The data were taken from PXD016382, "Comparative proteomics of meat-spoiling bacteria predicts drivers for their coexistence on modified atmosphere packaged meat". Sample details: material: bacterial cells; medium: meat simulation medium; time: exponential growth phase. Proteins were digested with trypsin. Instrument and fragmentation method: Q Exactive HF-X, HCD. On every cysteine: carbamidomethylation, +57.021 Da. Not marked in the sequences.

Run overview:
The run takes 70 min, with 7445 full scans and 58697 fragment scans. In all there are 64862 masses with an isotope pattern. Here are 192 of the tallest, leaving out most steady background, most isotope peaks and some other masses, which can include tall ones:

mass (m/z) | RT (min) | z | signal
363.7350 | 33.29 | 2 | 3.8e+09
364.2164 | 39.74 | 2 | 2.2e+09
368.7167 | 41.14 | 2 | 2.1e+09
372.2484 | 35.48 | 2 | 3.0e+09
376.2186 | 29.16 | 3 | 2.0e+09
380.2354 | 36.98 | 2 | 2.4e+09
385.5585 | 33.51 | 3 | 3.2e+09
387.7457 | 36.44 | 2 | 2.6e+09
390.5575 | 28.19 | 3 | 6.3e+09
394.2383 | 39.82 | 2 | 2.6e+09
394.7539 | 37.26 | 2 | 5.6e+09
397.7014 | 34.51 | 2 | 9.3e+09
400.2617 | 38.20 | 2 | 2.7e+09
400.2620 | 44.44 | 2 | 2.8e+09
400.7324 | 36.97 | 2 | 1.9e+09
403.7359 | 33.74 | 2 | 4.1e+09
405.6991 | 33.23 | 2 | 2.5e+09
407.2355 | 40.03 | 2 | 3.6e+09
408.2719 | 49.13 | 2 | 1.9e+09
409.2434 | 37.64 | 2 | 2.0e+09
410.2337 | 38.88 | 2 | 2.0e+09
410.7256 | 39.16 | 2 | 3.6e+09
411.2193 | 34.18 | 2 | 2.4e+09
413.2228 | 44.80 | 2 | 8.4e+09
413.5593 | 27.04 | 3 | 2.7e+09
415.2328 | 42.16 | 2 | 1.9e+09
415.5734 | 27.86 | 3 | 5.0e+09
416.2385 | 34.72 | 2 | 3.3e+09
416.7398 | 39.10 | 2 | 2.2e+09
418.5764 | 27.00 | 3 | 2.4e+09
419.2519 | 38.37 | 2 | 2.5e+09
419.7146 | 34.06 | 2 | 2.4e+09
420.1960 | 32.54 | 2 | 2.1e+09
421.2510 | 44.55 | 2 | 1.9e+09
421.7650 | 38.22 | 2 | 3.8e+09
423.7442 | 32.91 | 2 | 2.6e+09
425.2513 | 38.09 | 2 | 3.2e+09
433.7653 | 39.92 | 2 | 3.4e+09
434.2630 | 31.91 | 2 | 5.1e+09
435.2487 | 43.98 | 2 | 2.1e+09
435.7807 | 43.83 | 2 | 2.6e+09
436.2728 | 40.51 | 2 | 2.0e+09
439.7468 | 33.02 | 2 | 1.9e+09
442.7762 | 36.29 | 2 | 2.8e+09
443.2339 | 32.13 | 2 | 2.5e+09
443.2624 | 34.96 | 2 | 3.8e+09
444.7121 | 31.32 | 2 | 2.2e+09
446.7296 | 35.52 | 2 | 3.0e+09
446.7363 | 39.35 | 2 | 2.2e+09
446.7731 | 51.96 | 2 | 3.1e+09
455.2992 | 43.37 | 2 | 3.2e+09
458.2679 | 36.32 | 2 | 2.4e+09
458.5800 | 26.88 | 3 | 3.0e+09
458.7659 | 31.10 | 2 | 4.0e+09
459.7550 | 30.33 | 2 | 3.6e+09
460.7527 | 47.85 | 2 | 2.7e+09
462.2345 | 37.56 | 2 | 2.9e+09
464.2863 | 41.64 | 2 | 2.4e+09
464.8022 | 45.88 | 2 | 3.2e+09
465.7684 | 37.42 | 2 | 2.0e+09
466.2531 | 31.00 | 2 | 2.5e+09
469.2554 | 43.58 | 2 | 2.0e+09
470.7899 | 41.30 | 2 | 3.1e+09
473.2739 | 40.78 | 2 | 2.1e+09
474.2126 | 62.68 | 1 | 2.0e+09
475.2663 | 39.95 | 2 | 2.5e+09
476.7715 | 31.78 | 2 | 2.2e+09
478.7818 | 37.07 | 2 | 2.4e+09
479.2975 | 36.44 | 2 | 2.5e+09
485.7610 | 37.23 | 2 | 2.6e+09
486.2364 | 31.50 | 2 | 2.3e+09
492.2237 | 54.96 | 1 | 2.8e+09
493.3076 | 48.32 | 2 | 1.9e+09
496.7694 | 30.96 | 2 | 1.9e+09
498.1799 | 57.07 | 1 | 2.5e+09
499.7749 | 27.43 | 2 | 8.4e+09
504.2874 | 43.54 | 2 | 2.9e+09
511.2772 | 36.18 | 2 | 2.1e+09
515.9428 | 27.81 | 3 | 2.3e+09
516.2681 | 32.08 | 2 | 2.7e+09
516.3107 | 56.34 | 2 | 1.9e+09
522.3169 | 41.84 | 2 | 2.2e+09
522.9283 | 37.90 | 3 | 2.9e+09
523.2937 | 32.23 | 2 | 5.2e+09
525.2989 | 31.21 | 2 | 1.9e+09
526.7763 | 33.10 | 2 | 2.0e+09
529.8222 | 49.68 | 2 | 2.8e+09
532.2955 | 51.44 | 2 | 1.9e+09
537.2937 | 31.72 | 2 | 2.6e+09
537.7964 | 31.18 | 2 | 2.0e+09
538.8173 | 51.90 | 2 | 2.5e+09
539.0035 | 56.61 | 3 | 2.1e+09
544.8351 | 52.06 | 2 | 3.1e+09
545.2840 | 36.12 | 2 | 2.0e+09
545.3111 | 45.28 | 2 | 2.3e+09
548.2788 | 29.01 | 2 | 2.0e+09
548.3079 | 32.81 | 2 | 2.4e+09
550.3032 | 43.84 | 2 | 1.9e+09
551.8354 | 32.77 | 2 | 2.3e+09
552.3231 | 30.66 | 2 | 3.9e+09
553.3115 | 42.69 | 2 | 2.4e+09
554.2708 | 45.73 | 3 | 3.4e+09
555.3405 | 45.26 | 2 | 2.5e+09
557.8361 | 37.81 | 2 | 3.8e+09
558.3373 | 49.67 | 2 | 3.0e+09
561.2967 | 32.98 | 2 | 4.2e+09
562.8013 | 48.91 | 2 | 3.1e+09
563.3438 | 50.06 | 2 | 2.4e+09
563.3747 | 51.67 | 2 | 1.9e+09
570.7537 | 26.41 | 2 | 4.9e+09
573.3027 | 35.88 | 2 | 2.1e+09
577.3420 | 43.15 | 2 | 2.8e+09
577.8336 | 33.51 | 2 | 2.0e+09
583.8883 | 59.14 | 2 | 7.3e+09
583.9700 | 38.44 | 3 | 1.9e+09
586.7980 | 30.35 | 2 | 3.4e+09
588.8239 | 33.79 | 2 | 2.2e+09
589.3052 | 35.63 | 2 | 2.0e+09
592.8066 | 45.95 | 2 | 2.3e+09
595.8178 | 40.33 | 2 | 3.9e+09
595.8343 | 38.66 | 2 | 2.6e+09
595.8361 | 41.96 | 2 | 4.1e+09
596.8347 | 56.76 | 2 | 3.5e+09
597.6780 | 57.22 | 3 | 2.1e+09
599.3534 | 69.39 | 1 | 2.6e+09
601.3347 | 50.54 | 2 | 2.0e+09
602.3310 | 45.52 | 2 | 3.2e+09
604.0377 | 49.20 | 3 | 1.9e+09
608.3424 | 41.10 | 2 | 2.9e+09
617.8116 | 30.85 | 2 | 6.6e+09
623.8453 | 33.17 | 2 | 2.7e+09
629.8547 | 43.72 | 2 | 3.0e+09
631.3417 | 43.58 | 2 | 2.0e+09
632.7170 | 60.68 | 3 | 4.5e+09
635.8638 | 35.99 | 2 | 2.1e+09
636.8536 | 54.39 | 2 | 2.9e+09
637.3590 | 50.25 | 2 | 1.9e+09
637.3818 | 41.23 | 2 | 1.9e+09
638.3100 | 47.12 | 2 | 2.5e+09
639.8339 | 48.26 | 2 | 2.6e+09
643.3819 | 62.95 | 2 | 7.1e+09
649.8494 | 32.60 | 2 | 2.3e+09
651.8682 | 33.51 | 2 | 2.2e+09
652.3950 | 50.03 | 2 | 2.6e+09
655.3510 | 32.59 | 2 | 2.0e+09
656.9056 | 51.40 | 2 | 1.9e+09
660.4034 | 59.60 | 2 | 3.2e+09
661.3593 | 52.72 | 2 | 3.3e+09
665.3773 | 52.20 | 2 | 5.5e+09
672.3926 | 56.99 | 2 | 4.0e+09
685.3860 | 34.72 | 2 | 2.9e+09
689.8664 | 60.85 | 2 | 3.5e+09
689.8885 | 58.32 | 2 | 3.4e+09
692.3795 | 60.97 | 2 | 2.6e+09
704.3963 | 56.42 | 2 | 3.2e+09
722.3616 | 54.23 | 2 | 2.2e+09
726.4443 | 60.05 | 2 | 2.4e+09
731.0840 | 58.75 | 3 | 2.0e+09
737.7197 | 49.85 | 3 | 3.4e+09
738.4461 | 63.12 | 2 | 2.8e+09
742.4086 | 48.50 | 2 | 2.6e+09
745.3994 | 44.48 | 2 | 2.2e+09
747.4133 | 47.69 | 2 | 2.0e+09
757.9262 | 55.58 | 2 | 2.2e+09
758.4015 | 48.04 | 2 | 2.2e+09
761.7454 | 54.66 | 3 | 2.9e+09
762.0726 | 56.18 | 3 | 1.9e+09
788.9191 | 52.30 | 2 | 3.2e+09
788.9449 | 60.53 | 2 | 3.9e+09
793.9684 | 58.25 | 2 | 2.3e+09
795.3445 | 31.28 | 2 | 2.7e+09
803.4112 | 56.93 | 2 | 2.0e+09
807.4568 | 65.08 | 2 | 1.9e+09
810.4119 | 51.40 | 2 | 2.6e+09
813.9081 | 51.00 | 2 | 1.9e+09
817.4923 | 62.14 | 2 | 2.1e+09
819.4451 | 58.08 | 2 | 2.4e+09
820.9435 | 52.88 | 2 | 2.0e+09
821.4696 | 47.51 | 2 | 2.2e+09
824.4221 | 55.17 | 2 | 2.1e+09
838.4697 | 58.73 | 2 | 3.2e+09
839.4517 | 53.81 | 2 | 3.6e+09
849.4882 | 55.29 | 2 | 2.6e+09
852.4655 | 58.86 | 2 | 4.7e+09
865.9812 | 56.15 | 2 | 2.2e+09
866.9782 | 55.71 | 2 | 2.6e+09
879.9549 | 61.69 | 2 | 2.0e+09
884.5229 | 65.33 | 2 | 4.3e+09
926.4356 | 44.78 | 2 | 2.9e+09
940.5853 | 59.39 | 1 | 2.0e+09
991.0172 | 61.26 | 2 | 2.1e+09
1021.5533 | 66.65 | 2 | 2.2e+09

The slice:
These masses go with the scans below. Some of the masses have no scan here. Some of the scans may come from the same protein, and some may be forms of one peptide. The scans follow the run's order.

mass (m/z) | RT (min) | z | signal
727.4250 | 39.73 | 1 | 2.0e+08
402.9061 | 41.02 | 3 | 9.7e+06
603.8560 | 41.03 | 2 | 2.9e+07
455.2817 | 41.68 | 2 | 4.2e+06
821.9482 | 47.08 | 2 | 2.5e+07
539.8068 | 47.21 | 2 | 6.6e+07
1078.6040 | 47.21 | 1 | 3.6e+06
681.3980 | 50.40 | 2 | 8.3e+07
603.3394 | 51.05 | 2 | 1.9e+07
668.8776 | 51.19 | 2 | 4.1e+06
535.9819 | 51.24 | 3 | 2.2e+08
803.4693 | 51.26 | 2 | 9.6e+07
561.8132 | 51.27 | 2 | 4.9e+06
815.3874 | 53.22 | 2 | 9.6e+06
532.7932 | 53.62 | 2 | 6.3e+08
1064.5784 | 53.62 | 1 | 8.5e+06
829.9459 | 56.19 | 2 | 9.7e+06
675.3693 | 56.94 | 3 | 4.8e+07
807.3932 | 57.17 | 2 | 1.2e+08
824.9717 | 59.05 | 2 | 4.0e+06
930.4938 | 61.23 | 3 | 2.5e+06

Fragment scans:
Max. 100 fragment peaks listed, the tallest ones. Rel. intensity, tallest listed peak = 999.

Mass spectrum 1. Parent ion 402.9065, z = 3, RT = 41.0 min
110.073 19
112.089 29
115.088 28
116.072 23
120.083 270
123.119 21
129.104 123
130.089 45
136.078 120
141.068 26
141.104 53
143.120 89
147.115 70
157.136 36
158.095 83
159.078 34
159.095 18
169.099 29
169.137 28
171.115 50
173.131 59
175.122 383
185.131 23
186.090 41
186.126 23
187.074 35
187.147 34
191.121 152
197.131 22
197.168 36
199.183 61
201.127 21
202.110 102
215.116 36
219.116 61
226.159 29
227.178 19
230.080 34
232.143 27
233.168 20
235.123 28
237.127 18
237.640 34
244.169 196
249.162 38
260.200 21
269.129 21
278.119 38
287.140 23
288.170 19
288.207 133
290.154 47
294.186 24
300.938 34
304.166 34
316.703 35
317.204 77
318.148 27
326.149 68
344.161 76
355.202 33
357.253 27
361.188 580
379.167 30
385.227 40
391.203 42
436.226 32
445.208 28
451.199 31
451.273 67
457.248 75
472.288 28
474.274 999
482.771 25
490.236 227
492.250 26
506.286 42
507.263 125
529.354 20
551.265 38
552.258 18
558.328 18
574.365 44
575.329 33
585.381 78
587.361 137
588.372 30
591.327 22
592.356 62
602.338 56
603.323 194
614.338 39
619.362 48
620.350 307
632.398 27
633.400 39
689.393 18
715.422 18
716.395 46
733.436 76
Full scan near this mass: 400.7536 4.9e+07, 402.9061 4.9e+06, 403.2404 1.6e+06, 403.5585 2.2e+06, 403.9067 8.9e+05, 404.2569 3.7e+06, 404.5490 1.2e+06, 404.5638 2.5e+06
Labelled peaks: y1 +R at 175.12, y2 +E at 304.17, y3 +G at 361.19, y4 +I at 474.27, y4^2 at 237.64, y5 +L at 587.36, y5^2 at 294.19, b4 at 507.26, b5 +L at 620.35, b6 +L at 733.44, y1-17 at 158.10, y2-17 at 287.14, y3-17 at 344.16, y4-17 at 457.25, b4-17 at 490.24, b5-18 at 602.34, b5-17 at 603.32, b6-18 at 715.42, a5 at 592.36, int IG-28 at 143.12, int GE-28 at 159.08, int IG at 171.12, int GE at 187.07, int LL-28 at 199.18, int LL at 227.18, int YN at 278.12, int TYN at 379.17, int YNL at 391.20, int TYNL at 492.25, R-17 immonium at 112.09, Y immonium at 136.08
First choice: KTYNLLIGER
Conf.: firm
Close rivals: none found

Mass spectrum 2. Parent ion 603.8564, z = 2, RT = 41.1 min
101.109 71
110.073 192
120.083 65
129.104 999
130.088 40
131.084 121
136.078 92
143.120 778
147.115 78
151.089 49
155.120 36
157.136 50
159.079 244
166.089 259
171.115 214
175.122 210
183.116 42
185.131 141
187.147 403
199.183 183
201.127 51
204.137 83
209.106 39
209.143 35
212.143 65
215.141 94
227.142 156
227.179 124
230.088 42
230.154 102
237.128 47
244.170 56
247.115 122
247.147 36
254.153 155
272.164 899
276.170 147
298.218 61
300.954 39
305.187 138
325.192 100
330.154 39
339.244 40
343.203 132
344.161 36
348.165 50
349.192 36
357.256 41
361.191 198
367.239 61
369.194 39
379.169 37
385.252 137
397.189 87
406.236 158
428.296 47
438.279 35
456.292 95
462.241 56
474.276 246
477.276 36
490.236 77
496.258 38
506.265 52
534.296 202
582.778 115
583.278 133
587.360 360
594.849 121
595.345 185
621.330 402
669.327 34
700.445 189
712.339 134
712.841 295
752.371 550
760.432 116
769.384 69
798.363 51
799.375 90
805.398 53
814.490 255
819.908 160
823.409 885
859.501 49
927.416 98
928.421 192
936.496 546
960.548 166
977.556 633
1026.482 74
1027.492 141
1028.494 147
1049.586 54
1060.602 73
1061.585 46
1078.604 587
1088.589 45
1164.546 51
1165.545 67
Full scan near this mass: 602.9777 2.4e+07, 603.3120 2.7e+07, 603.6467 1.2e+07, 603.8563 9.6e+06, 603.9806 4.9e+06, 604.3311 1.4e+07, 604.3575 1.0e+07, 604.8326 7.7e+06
The same neutral mass as scan 1, in a different charge state and at about the same time. Shared peaks include scan 1's y1, y3, y4 and y5.
Labelled peaks: y1 +R at 175.12, y3 +GE at 361.19, y4 +I at 474.28, y5 +L at 587.36, y6 +L at 700.45, y7 +N at 814.49, y8 +Y at 977.56, y9 +T at 1078.60, b2 +KT at 230.15, y3-17 at 344.16, y9-18 at 1060.60, y9-17 at 1061.59, b2-18 at 212.14, b4-17 at 490.24, a1 at 101.11, parent-18^2 at 594.85, parent-17^2 at 595.35, Y immonium at 136.08
First choice: KTYNLLIGER
Conf.: firm
Close rivals: none found
Looks chimeric with: GITISTAHVEYETETR (3+, m/z 602.98): b2 at 171.12, b3 at 272.16, y2 at 276.17, b4 at 385.25, y4 at 506.27, y7 at 927.42, y8 at 1026.48

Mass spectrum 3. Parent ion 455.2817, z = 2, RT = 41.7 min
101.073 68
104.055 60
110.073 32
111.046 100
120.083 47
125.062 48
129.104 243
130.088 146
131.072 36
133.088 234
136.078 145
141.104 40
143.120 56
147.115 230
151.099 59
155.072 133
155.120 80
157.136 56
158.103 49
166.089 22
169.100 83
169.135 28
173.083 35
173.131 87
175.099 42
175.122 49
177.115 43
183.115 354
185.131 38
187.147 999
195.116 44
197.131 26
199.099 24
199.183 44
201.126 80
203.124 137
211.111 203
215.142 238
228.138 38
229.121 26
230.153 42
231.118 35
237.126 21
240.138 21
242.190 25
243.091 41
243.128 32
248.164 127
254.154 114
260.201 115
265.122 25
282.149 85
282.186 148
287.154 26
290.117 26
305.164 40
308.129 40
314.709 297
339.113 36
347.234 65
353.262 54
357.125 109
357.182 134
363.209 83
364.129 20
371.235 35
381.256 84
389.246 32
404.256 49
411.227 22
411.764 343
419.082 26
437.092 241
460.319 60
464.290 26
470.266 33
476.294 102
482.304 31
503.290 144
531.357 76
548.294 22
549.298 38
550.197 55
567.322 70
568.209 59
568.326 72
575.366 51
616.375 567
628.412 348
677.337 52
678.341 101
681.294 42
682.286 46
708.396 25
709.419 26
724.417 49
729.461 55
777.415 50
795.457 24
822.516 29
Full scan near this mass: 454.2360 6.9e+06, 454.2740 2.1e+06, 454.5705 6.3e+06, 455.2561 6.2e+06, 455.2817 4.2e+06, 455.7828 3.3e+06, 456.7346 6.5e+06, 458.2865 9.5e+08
Labelled peaks: y1 +K at 147.12, y2 +L at 260.20, y3 +S at 347.23, y4 +I at 460.32, y5 +A at 531.36, y7 +KY at 822.52, y7^2 at 411.76, y1-18 at 129.10, y1-17 at 130.09, y2-18 at 242.19, Y immonium at 136.08
First choice: SKYAISLK
Conf.: good
Close rivals: none found

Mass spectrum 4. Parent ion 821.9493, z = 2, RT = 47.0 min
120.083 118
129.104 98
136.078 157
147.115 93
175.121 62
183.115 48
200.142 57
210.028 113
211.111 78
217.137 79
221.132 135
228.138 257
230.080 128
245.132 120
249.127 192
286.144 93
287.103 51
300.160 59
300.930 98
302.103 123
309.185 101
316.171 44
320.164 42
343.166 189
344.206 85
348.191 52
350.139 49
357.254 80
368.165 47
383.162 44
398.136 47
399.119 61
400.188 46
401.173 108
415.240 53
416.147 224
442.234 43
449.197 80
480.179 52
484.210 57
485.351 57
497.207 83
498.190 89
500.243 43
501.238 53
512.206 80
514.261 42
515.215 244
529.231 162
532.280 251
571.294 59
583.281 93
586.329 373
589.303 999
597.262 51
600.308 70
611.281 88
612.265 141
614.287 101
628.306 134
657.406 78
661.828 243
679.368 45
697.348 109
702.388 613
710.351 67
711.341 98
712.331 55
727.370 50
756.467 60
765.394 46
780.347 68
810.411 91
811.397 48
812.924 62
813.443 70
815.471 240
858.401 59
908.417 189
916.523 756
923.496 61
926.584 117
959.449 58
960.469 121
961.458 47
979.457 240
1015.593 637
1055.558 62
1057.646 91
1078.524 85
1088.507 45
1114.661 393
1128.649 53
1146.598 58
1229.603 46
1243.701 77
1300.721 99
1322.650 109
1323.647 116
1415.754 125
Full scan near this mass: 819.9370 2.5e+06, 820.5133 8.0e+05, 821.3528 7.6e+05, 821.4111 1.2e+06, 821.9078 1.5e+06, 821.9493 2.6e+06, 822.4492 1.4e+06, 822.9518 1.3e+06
Labelled peaks: y1 +K at 147.12, y4 +GSG at 348.19, y6 +PS at 532.28, y7 +G at 589.30, y8 +I at 702.39, y9 +I at 815.47, y10 +T at 916.52, y11 +V at 1015.59, y12 +V at 1114.66, y13 +E at 1243.70, y14 +G at 1300.72, y15 +D at 1415.75, b2 +IN at 228.14, b3 +D at 343.17, b4 +G at 400.19, b5 +E at 529.23, b6 +V at 628.31, b7 +V at 727.37, y1-18 at 129.10, y7-18 at 571.29, b2-17 at 211.11, b4-17 at 383.16, b5-17 at 512.21, b6-17 at 611.28, b7-17 at 710.35, b8-18 at 810.41, b8-17 at 811.40, b9-18 at 923.50, a2 at 200.14, a5 at 501.24, a6 at 600.31, parent-17^2 at 813.44, int ND at 230.08, int GEV at 286.14, int NDG at 287.10, int DGE at 302.10, int DGEV at 401.17, int NDGE at 416.15
First choice: INDGEVVTIIGPSGSGK
Conf.: firm
Close rivals: none found
Looks chimeric with: FGYESVM[Oxidation]QVPQVDK (2+, m/z 821.91): b3 at 368.17, b4 at 497.21, y5 at 586.33, y10 at 1146.60

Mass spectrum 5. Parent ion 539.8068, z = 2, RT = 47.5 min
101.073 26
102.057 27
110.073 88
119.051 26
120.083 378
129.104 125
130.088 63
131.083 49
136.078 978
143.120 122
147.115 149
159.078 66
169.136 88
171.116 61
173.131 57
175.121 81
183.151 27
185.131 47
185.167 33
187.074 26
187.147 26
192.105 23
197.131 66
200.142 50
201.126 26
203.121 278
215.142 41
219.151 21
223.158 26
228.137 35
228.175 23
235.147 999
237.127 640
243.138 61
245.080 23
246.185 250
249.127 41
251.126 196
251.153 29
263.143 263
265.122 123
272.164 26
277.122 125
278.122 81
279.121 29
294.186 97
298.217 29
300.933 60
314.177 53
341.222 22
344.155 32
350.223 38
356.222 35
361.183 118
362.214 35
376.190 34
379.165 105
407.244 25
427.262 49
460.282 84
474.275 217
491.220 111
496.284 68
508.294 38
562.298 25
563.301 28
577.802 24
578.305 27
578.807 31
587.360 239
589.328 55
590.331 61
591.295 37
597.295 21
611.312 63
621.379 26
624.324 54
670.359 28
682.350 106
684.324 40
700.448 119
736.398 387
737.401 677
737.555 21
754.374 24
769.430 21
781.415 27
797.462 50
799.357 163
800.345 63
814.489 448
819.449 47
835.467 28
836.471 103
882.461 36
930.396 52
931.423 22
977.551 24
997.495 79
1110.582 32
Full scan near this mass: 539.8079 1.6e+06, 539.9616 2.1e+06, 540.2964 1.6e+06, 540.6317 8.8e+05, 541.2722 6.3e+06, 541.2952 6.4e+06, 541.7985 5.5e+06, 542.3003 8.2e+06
Against scan 1, the neutral mass is about 128.10 Da lighter. Shared peaks include scan 1's y1, y3, y4, y5 and y5^2. Shifted by that mass: scan 1's b4 to 379.17 (b3 here).
Labelled peaks: y1 +R at 175.12, y3 +GE at 361.18, y4 +I at 474.28, y5 +L at 587.36, y5^2 at 294.19, y6 +L at 700.45, y7 +N at 814.49, y8 +Y at 977.55, b2 +TY at 265.12, b3 +N at 379.17, y3-17 at 344.16, y7-17 at 797.46, a2 at 237.13, int NLL at 341.22, E immonium at 102.06, Y immonium at 136.08
First choice: TYNLLIGER
Conf.: firm
Close rivals: none found
Looks chimeric with: TGLVHISEVADSYVK (3+, m/z 539.96): y1 at 147.12, b2 at 159.08, y2 at 246.19, b3 at 272.16, y4 at 496.28, b5 at 508.29, y5 at 611.31, b6 at 621.38, y6 at 682.35, y7 at 781.42, y9 at 997.50, y10 at 1110.58

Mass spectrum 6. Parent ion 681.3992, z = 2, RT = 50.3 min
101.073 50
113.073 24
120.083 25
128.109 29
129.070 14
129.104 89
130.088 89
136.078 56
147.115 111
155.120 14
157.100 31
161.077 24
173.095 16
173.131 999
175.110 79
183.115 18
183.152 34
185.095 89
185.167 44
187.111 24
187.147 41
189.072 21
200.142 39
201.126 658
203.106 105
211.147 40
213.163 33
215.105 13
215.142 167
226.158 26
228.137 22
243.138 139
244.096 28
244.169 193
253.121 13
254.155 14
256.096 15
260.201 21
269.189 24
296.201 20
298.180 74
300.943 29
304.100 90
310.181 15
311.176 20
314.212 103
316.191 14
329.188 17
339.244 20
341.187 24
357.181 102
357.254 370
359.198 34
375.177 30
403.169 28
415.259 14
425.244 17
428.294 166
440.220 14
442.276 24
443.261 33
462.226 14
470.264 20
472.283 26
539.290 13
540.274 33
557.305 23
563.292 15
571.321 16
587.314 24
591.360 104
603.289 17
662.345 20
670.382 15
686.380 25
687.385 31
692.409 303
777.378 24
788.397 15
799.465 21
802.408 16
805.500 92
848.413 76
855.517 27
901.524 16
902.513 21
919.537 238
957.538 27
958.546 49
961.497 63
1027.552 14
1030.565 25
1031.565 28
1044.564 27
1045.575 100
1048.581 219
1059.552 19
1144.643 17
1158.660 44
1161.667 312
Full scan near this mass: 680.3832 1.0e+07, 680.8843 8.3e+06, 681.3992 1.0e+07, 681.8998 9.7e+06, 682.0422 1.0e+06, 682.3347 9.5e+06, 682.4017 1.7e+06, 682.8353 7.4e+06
Labelled peaks: y1 +K at 147.12, y2 +I at 260.20, y3 +P at 357.25, y4 +A at 428.29, y5 +Y at 591.36, y6 +T at 692.41, y7 +I at 805.50, y8 +N at 919.54, y9 +E at 1048.58, y10 +L at 1161.67, b2 +TV at 201.13, b3 +L at 314.21, b4 +E at 443.26, b5 +N at 557.31, b6 +I at 670.38, y1-18 at 129.10, y1-17 at 130.09, y3-18 at 339.24, y8-18 at 901.52, y8-17 at 902.51, y9-18 at 1030.57, y9-17 at 1031.57, y10-17 at 1144.64, b2-18 at 183.12, b3-18 at 296.20, b4-18 at 425.24, b5-18 at 539.29, b5-17 at 540.27, a2 at 173.13, a4 at 415.26, int PI-28 at 183.15, int VL-28 at 185.17, int IT-28 at 187.15, int NI-28 at 200.14, int PI at 211.15, int VL at 213.16, int IT at 215.14, int NI at 228.14, int LE at 243.14, int EN at 244.10, int NIT-18 at 311.18, int NIT at 329.19, int LEN at 357.18, int LENI at 470.26, Y immonium at 136.08
First choice: TVLENITYAPIK
Conf.: firm
Close rivals: none found
Looks chimeric with: GMDVIADSIEDAK (2+, m/z 682.34): b2 at 189.07, b3 at 304.10, b4 at 403.17, y4 at 462.23, y6 at 662.35, y7 at 777.38, y8 at 848.41, y9 at 961.50

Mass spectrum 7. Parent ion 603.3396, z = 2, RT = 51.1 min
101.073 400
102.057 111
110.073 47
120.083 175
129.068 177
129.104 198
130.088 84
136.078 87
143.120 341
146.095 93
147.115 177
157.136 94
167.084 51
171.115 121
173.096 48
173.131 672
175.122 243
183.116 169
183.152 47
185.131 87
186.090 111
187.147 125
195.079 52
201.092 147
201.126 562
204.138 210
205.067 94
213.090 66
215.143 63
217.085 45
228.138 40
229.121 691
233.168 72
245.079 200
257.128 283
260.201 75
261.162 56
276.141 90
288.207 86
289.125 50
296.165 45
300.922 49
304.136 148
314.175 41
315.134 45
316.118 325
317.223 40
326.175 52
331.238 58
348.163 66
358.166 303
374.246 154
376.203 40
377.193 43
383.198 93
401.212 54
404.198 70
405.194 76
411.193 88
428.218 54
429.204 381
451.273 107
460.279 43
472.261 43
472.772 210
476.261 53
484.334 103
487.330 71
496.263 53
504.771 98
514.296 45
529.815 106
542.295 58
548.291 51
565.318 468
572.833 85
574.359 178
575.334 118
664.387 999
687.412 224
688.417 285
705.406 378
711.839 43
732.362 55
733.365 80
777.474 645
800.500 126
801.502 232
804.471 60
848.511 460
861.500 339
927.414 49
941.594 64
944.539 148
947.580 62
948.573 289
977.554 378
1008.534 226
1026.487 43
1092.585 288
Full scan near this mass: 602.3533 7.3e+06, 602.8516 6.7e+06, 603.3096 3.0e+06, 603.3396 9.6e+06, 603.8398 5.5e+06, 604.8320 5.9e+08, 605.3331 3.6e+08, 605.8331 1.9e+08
Labelled peaks: y1 +R at 175.12, y2 +I at 288.21, y3 +Y at 451.27, y4 +N at 565.32, y5 +V at 664.39, y6 +I at 777.47, y7 +A at 848.51, y8 +E at 977.55, y9 +D at 1092.59, b2 +LD at 229.12, b3 +E at 358.17, b4 +A at 429.20, b5 +I at 542.30, y4-17 at 548.29, b4-18 at 411.19, a2 at 201.13, a4 at 401.21, a5 at 514.30, int EAI-18 at 296.17, int EAI at 314.18, int DEA at 316.12, E immonium at 102.06, Y immonium at 136.08
First choice: LDEAIVNYIR
Conf.: firm
Close rivals: none found
Looks chimeric with: AGQFILNEALK (2+, m/z 602.35): b2 at 129.07, y1 at 147.12, b3 at 257.13, y2 at 260.20, y3 at 331.24, b4 at 404.20, y6 at 687.41, y7 at 800.50

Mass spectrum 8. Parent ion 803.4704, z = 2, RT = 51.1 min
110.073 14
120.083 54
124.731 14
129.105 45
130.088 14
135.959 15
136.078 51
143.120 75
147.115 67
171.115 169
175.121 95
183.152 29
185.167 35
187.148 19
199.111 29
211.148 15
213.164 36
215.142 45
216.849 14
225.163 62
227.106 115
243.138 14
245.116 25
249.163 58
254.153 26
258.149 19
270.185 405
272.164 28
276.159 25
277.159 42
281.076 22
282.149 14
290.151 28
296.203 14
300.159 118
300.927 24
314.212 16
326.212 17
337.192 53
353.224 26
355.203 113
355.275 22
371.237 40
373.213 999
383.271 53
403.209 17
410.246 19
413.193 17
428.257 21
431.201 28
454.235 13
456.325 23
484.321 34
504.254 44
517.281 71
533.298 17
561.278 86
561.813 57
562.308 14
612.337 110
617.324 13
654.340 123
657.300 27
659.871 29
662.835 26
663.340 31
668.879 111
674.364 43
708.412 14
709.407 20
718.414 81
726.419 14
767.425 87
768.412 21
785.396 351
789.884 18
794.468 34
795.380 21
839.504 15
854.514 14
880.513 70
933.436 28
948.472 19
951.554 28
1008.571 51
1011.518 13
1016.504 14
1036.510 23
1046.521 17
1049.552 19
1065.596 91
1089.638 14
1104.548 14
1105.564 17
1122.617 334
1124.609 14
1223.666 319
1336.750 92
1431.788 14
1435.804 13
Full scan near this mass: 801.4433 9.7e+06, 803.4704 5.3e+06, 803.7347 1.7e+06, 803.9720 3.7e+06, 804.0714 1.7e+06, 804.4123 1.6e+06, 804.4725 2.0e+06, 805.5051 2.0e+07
Labelled peaks: y1 +R at 175.12, y2 +D at 290.15, y4 +NI at 517.28, y5 +H at 654.34, y6 +L at 767.43, y7 +L at 880.51, y8 +A at 951.55, y9 +G at 1008.57, y10 +G at 1065.60, y10^2 at 533.30, y11 +G at 1122.62, y11^2 at 561.81, y12 +T at 1223.67, y12^2 at 612.34, y13 +L at 1336.75, y13^2 at 668.88, y14^2 +V at 718.41, b2 +GI at 171.12, b3 +V at 270.19, b4 +L at 383.27, b5 +T at 484.32, b9 at 726.42, b10 +L at 839.50, y13-18^2 at 659.87, y14-18^2 at 709.41, b9-18 at 708.41, a2 at 143.12, a4 at 355.28, a5 at 456.33, parent-18^2 at 794.47, int IV-28 at 185.17, int LT-28 at 187.15, int IV at 213.16, int LT at 215.14, int LTG-18 at 254.15, int LTG at 272.16, int VLT-18 at 296.20, int VLT at 314.21, int VLTG at 371.24, H immonium at 110.07
First choice: GIVLTGGGALLHNIDR
Conf.: firm
Close rivals: none found

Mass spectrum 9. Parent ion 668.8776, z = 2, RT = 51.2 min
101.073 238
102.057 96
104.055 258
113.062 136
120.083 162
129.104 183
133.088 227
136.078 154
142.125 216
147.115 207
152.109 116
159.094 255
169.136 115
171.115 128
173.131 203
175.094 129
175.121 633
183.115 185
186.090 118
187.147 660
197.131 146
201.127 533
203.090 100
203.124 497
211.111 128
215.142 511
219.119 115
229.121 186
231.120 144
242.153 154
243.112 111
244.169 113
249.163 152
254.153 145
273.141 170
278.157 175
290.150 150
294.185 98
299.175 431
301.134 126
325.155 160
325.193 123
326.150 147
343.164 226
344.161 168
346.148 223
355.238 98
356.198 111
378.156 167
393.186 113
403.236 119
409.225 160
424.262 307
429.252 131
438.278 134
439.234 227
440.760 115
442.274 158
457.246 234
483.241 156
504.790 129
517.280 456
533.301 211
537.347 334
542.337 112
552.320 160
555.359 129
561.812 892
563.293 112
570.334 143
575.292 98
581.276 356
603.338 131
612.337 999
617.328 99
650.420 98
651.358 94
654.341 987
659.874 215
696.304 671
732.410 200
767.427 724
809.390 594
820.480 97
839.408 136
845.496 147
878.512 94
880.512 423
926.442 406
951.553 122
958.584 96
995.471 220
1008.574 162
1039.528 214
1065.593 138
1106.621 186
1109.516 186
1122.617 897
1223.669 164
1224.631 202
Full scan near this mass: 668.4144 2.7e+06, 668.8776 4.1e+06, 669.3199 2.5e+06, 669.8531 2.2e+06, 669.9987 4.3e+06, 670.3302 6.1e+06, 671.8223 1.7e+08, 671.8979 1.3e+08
Compared with scan 8, the neutral mass is about 269.19 Da lighter. Shared peaks include that scan's y8, y9, y10, y10^2, y11, y11^2, y12 and y12^2. Shifted by that mass: that scan's b5 to 215.14 (b2 here).
Labelled peaks: y1 +R at 175.12, y2 +D at 290.15, y3 +I at 403.24, y4 +N at 517.28, y5 +H at 654.34, y6 +L at 767.43, y7 +L at 880.51, y7^2 at 440.76, y8 +A at 951.55, y9 +G at 1008.57, y9^2 at 504.79, y10 +G at 1065.59, y10^2 at 533.30, y11 +G at 1122.62, y11^2 at 561.81, y12 +T at 1223.67, y12^2 at 612.34, b2 +LT at 215.14, b6 at 457.25, b7 +L at 570.33, b9 +LH at 820.48, b2-18 at 197.13, b3-18 at 254.15, b6-18 at 439.23, b7-18 at 552.32, a2 at 187.15, a3 at 244.17, a6 at 429.25, a7 at 542.34, parent-18^2 at 659.87, int GGA at 186.09, int ID-28 at 201.13, int ID at 229.12, int GAL at 242.15, int GGGA at 243.11, int GGAL at 299.18, int NID at 343.16, int GALL at 355.24
First choice: LTGGGALLHNIDR
Conf.: firm
Close rivals: none found

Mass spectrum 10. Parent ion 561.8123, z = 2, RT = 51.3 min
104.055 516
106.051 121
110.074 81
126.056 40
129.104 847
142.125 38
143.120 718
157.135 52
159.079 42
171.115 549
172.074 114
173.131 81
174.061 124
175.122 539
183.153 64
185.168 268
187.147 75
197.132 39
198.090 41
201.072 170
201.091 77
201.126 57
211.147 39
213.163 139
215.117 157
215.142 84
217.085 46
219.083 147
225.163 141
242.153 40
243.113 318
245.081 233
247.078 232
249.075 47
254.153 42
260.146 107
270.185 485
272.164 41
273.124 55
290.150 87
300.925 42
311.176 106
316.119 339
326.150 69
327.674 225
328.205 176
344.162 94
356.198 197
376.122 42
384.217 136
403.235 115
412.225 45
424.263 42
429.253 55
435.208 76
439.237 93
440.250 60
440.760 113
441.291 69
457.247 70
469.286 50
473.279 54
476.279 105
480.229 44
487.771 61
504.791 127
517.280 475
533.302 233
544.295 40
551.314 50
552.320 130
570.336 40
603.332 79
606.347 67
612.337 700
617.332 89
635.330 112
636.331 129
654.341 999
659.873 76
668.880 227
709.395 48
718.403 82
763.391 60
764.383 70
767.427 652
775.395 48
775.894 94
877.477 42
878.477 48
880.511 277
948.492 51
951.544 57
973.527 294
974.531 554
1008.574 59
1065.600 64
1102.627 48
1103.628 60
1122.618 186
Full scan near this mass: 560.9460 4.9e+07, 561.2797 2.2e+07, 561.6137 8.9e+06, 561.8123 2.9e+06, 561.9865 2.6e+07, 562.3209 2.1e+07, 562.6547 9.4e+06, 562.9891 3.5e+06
Compared with scan 9, this peptide measures about 214.13 Da lighter. Shared peaks include scan 9's y6, y7, y7^2, y8, y9, y9^2, y10 and y10^2. Moved by the same mass: that scan's b6 to 243.11 (b4 here), b7 to 356.20 (b5 here), b9 to 606.35 (b7 here).
Labelled peaks: y1 +R at 175.12, y2 +D at 290.15, y3 +I at 403.24, y4 +N at 517.28, y5 +H at 654.34, y5^2 at 327.67, y6 +L at 767.43, y6^2 at 384.22, y7 +L at 880.51, y7^2 at 440.76, y8 +A at 951.54, y8^2 at 476.28, y9 +G at 1008.57, y9^2 at 504.79, y10 +G at 1065.60, y10^2 at 533.30, b3 +GGG at 172.07, b4 +A at 243.11, b5 +L at 356.20, b6 +L at 469.29, b7 +H at 606.35, y2-17 at 273.12, y5-18 at 636.33, a4 at 215.12, a5 at 328.21, a6 at 441.29, parent at 1122.62, int GAL at 242.15, int HNID at 480.23, H immonium at 110.07
First choice: GGGALLHNIDR
Conf.: firm
Close rivals: none found

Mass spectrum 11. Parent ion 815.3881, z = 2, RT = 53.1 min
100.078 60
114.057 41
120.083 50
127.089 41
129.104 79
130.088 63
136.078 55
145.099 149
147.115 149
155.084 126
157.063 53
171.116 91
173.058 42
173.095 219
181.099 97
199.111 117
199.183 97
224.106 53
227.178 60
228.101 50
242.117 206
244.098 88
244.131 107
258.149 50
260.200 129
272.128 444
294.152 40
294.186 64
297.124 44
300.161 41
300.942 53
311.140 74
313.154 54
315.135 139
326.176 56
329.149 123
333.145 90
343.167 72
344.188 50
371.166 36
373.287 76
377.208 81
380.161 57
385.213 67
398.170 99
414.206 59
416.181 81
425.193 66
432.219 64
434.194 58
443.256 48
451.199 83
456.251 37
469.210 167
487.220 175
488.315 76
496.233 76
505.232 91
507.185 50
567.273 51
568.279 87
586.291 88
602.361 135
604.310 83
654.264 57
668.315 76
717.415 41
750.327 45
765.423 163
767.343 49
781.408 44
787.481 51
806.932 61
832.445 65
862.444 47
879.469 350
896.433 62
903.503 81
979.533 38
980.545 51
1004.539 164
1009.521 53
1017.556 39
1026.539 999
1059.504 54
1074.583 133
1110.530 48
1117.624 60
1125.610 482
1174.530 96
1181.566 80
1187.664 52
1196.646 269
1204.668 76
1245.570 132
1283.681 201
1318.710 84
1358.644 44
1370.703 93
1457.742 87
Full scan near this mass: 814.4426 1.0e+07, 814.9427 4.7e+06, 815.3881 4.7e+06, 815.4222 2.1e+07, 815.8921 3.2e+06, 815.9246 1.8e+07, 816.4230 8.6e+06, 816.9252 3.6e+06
Labelled peaks: y1 +K at 147.12, y2 +M[Oxidation] at 294.15, y3 +M at 425.19, y4 +A at 496.23, y5 +A at 567.27, y6 +T at 668.32, y7 +I at 781.41, y8 +D at 896.43, y9 +Y at 1059.50, y10 +D at 1174.53, y11 +A at 1245.57, y12 +I at 1358.64, y13 +V at 1457.74, b2 +DG at 173.06, b3 +V at 272.13, b4 +I at 385.21, b5 +A at 456.25, y1-18 at 129.10, y1-17 at 130.09, y10-64 at 1110.53, y11-64 at 1181.57, a3 at 244.13, Y immonium at 136.08
First choice: DGVIADYDITAAMM[Oxidation]K
Conf.: good
Close rivals: DGVIADYDITAAM[Oxidation]MK, speculative
Too few site-determining ions to place the modification firmly.

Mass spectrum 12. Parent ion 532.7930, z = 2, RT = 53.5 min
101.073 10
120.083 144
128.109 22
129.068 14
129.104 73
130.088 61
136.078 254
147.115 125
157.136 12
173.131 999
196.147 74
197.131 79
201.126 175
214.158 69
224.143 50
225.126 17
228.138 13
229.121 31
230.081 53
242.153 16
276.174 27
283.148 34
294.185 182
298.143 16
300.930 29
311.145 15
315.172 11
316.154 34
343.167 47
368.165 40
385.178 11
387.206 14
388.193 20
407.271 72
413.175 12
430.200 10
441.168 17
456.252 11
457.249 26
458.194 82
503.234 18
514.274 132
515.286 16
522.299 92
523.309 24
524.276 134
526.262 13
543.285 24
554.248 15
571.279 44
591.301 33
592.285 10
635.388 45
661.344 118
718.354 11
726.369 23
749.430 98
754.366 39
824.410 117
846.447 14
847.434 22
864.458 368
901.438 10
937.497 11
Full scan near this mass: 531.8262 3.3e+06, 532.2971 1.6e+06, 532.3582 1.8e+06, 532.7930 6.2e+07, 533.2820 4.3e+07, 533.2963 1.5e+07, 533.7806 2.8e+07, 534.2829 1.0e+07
Labelled peaks: y1 +K at 147.12, y2 +F at 294.19, y3 +L at 407.27, y4 +D at 522.30, y5 +I at 635.39, y6 +N at 749.43, y7 +D at 864.46, b2 +SL at 201.13, b3 +D at 316.15, b4 +N at 430.20, b5 +I at 543.29, y1-18 at 129.10, y1-17 at 130.09, y2-18 at 276.17, y7-18 at 846.45, y7-17 at 847.43, b3-18 at 298.14, b4-17 at 413.18, b5-17 at 526.26, b7-17 at 754.37, b8-17 at 901.44, a2 at 173.13, a5 at 515.29, parent-17^2 at 524.28, int NI at 228.14, int LD at 229.12, int DN at 230.08, int LDN at 343.17, int LDNI at 456.25, int DNID at 458.19, F immonium at 120.08
First choice: SLDNIDLFK
Conf.: firm
Close rivals: none found
Looks chimeric with: QLYFGYFK (2+, m/z 533.28): b2 at 242.15, y3 at 457.25, y4 at 514.27, y5 at 661.34, y6 at 824.41, y7 at 937.50

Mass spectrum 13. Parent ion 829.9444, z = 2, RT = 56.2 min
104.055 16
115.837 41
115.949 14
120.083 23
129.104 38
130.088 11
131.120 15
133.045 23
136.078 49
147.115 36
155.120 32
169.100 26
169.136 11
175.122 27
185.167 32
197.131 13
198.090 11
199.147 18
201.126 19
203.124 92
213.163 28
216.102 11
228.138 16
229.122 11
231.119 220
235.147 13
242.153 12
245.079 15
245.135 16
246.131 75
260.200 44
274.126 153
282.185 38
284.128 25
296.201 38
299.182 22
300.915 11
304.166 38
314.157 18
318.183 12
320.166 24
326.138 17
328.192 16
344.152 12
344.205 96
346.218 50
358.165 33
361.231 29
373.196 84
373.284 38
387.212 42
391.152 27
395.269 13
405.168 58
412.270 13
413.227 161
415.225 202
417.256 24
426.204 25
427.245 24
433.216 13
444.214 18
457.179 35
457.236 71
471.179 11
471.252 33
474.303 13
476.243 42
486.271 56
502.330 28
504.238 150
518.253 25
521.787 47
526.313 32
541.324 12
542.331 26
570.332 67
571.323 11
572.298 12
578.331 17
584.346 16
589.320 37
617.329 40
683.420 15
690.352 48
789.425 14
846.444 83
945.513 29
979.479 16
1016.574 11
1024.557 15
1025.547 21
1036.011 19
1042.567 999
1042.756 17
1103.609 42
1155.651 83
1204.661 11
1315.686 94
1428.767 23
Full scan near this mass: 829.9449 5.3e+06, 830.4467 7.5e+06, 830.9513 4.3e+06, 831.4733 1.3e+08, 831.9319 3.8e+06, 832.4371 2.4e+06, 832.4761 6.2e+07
Labelled peaks: y1 +R at 175.12, y2 +E at 304.17, y6 at 690.35, y7 +V at 789.43, y8 +G at 846.44, y9 +V at 945.51, y10 +P at 1042.57, y10^2 at 521.79, y11 +I at 1155.65, y11^2 at 578.33, y12 +C at 1315.69, y13 +I at 1428.77, b2 +VM at 231.12, b3 +I at 344.21, b4 +C at 504.24, b5 +I at 617.33, y10-18 at 1024.56, y10-17 at 1025.55, a2 at 203.12, a4 at 476.24, int PV-28 at 169.14, int PV at 197.13, int VT at 201.13, int VE at 229.12, int MI at 245.14, int IC-28 at 246.13, int IC at 274.13, int VEE at 358.17, int ICI at 387.21, int MIC at 405.17, int MICI at 518.25, M immonium at 104.06, C(cam) immonium at 133.05
First choice: VMICIPVGVTGVEER
Conf.: firm
Close rivals: none found

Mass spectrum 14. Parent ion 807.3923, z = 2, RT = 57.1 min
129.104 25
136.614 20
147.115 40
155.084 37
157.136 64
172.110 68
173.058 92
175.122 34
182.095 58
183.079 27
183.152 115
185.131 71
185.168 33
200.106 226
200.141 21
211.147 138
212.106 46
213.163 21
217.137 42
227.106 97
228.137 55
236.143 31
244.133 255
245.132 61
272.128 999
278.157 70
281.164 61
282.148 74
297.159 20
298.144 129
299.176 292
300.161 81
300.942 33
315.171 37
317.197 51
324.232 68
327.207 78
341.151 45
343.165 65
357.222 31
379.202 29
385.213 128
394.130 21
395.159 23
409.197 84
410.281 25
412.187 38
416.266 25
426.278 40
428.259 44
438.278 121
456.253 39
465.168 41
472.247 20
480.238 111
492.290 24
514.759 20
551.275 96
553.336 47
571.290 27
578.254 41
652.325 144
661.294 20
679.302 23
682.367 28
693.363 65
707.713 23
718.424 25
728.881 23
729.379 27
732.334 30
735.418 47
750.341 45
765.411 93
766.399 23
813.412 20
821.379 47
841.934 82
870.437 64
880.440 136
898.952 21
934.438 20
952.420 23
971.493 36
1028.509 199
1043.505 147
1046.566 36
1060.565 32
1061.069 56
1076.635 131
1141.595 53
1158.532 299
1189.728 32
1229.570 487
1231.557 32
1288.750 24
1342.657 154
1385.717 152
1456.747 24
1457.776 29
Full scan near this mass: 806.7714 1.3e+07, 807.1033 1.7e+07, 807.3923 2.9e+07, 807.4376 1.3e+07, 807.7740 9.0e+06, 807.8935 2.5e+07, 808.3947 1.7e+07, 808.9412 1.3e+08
Compared with scan 11, the neutral mass is about 15.99 Da lighter. Shared peaks include that scan's b2, b3, b4, b5 and y1. Shifted by that mass: scan 11's y2 to 278.16, y3 to 409.20, y4 to 480.24, y5 to 551.28, y6 to 652.33.
Labelled peaks: y1 +K at 147.12, y2 +M at 278.16, y3 +M at 409.20, y4 +A at 480.24, y5 +A at 551.28, y6 +T at 652.33, y7 +I at 765.41, y8 +D at 880.44, y9 +Y at 1043.51, y10 +D at 1158.53, y11 +A at 1229.57, y12 +I at 1342.66, b2 +DG at 173.06, b3 +V at 272.13, b4 +I at 385.21, b5 +A at 456.25, y1-18 at 129.10, a3 at 244.13, a5 at 428.26, int IA-28 at 157.14, int IA at 185.13, int VI-28 at 185.17, int VI at 213.16, int IAD at 300.16, int DYD at 394.13, int ADYD at 465.17
First choice: DGVIADYDITAAMMK
Conf.: firm
Close rivals: none found
Looks chimeric with: QAVPLLNPEAPFIGTGMEHVAAR (3+, m/z 806.77): y1 at 175.12, b2 at 200.11, b3 at 299.18, y3 at 317.20, y4 at 416.27, y7 at 813.41, y8 at 870.44, y9 at 971.49, y10 at 1028.51, y11 at 1141.60, y13 at 1385.72, y14 at 1456.75

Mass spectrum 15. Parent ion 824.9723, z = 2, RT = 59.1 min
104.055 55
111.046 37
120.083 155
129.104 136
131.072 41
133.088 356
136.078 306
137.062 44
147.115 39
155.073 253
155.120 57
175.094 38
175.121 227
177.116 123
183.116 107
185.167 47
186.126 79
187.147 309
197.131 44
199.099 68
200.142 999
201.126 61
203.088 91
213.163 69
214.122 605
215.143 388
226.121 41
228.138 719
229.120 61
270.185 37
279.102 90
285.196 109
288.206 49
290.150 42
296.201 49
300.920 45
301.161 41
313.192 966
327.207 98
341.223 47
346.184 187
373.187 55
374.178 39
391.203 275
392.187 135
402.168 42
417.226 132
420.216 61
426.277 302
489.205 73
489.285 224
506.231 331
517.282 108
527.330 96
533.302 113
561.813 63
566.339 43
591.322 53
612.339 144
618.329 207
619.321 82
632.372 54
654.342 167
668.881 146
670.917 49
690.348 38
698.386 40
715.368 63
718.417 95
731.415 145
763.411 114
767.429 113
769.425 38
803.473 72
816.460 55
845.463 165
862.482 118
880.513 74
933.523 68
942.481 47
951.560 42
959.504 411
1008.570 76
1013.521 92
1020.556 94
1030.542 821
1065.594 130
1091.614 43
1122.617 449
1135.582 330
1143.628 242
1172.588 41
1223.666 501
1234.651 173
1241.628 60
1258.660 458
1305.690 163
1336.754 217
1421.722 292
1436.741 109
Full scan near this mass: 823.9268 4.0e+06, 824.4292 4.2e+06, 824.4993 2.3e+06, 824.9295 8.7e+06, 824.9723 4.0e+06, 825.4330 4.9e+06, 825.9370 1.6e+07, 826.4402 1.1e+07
Against scan 8, this peptide measures about 43.00 Da heavier. Shared peaks include scan 8's y10^2, y11, y11^2, y12, y12^2, y13, y13^2 and y14^2. Shifted by that mass: that scan's b2 to 214.12, b3 to 313.19, b4 to 426.28, b5 to 527.33, b9 to 769.43.
Labelled peaks: y1 +R at 175.12, y2 +D at 290.15, y4 +NI at 517.28, y5 +H at 654.34, y6 +L at 767.43, y7 +L at 880.51, y9 +GA at 1008.57, y10 +G at 1065.59, y10^2 at 533.30, y11 +G at 1122.62, y11^2 at 561.81, y12 +T at 1223.67, y12^2 at 612.34, y13 +L at 1336.75, y13^2 at 668.88, y14^2 +V at 718.42, b2 +[Carbamyl]-GI at 214.12, b3 +V at 313.19, b4 +L at 426.28, b5 +T at 527.33, b9 at 769.43, b6-18 at 566.34, a2 at 186.13, a3 at 285.20, parent-17^2 at 816.46
First choice: [Carbamyl]-GIVLTGGGALLHNIDR
Conf.: good
Close rivals: none found

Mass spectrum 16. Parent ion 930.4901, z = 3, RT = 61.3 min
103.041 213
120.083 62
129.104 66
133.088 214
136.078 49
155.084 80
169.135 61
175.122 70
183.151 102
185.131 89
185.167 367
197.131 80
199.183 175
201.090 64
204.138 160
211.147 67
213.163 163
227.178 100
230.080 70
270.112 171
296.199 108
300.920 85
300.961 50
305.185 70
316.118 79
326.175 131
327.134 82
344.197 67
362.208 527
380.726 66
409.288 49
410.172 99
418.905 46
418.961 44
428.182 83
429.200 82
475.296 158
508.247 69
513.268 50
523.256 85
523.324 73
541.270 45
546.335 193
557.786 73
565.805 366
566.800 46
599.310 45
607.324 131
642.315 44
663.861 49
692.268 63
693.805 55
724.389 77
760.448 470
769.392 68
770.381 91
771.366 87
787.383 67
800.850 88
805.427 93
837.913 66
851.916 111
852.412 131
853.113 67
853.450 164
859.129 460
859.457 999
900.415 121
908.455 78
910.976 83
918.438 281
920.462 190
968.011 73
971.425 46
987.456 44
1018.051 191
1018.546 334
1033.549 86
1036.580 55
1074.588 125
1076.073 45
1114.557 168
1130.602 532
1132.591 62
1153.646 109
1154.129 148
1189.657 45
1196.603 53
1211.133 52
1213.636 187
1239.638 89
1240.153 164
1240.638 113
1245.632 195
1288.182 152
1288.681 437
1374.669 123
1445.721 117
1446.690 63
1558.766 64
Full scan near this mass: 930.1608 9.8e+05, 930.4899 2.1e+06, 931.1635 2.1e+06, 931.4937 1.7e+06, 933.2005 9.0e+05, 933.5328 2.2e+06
Labelled peaks: y2 +GK at 204.14, y3 +T at 305.19, y4 +G at 362.21, y5 +I at 475.30, y6 +A at 546.34, y8 +CV at 805.43, y9 +D at 920.46, y10 +L at 1033.55, y11 +P at 1130.60, y11^2 at 565.81, y12 +D at 1245.63, y13 +E at 1374.67, y14 +A at 1445.72, b2 +LI at 227.18, b7 at 787.38, b8 +M at 918.44, y1-18 at 129.10, y4-18 at 344.20, b3-18 at 296.20, b7-18 at 769.39, b8-18 at 900.42, a2 at 199.18, int AED at 316.12, int DPL at 326.18, int IAED at 429.20
First choice: LISEETNMP[Oxidation]VVIAEDPLDCVAIGTGK via the M+2 peak
Conf.: tentative
Close rivals: LISEETNM[Oxidation]PVVIAEDPLDCVAIGTGK via the M+2 peak, speculative
Too few site-determining ions to place the modification firmly.

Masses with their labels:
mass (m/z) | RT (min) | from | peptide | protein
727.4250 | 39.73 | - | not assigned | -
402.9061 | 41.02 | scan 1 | KTYNLLIGER | mreB
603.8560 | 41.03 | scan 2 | KTYNLLIGER | mreB
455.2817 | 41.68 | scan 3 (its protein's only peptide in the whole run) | SKYAISLK | ABC transporter ATP-binding protein (A0A1D2LS64) (rests on one peptide)
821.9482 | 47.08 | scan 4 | INDGEVVTIIGPSGSGK | artR
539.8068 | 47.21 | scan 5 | TYNLLIGER | mreB
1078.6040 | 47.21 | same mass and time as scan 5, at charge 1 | TYNLLIGER | mreB
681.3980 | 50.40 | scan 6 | TVLENITYAPIK | artR
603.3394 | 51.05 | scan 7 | LDEAIVNYIR | mreB
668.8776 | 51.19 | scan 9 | LTGGGALLHNIDR | mreB
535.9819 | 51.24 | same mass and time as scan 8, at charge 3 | GIVLTGGGALLHNIDR | mreB
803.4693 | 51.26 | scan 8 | GIVLTGGGALLHNIDR | mreB
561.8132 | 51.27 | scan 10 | GGGALLHNIDR | mreB
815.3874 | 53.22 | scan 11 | DGVIADYDITAAMM[Oxidation]K (site uncertain) | mreB
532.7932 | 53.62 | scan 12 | SLDNIDLFK | mreB
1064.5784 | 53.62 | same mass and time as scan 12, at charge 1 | SLDNIDLFK | mreB
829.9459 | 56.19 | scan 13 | VMICIPVGVTGVEER | mreB
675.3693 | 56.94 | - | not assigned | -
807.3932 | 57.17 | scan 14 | DGVIADYDITAAMMK | mreB
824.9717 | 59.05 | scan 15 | [Carbamyl]-GIVLTGGGALLHNIDR | mreB
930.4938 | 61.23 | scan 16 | LISEETNMP[Oxidation]VVIAEDPLDCVAIGTGK via the M+2 peak (site uncertain) | mreB

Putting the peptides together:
- Scans 1, 2, 5, 7, 8, 9, 10, 11, 12, 13, 14, 15 and 16: 10 peptides of Cell shape-determining protein MreB (mreB, A0A1D2KDI7). These scans cover residues 70-84, 101-115, 185-204 and 282-332 of its 338 residues.
- Scans 4 and 6: 2 peptides of Amino acid ABC transporter ATP-binding protein (artR, A0A1D2KPF1). These scans cover residues 24-40 and 94-105 of its 241 residues.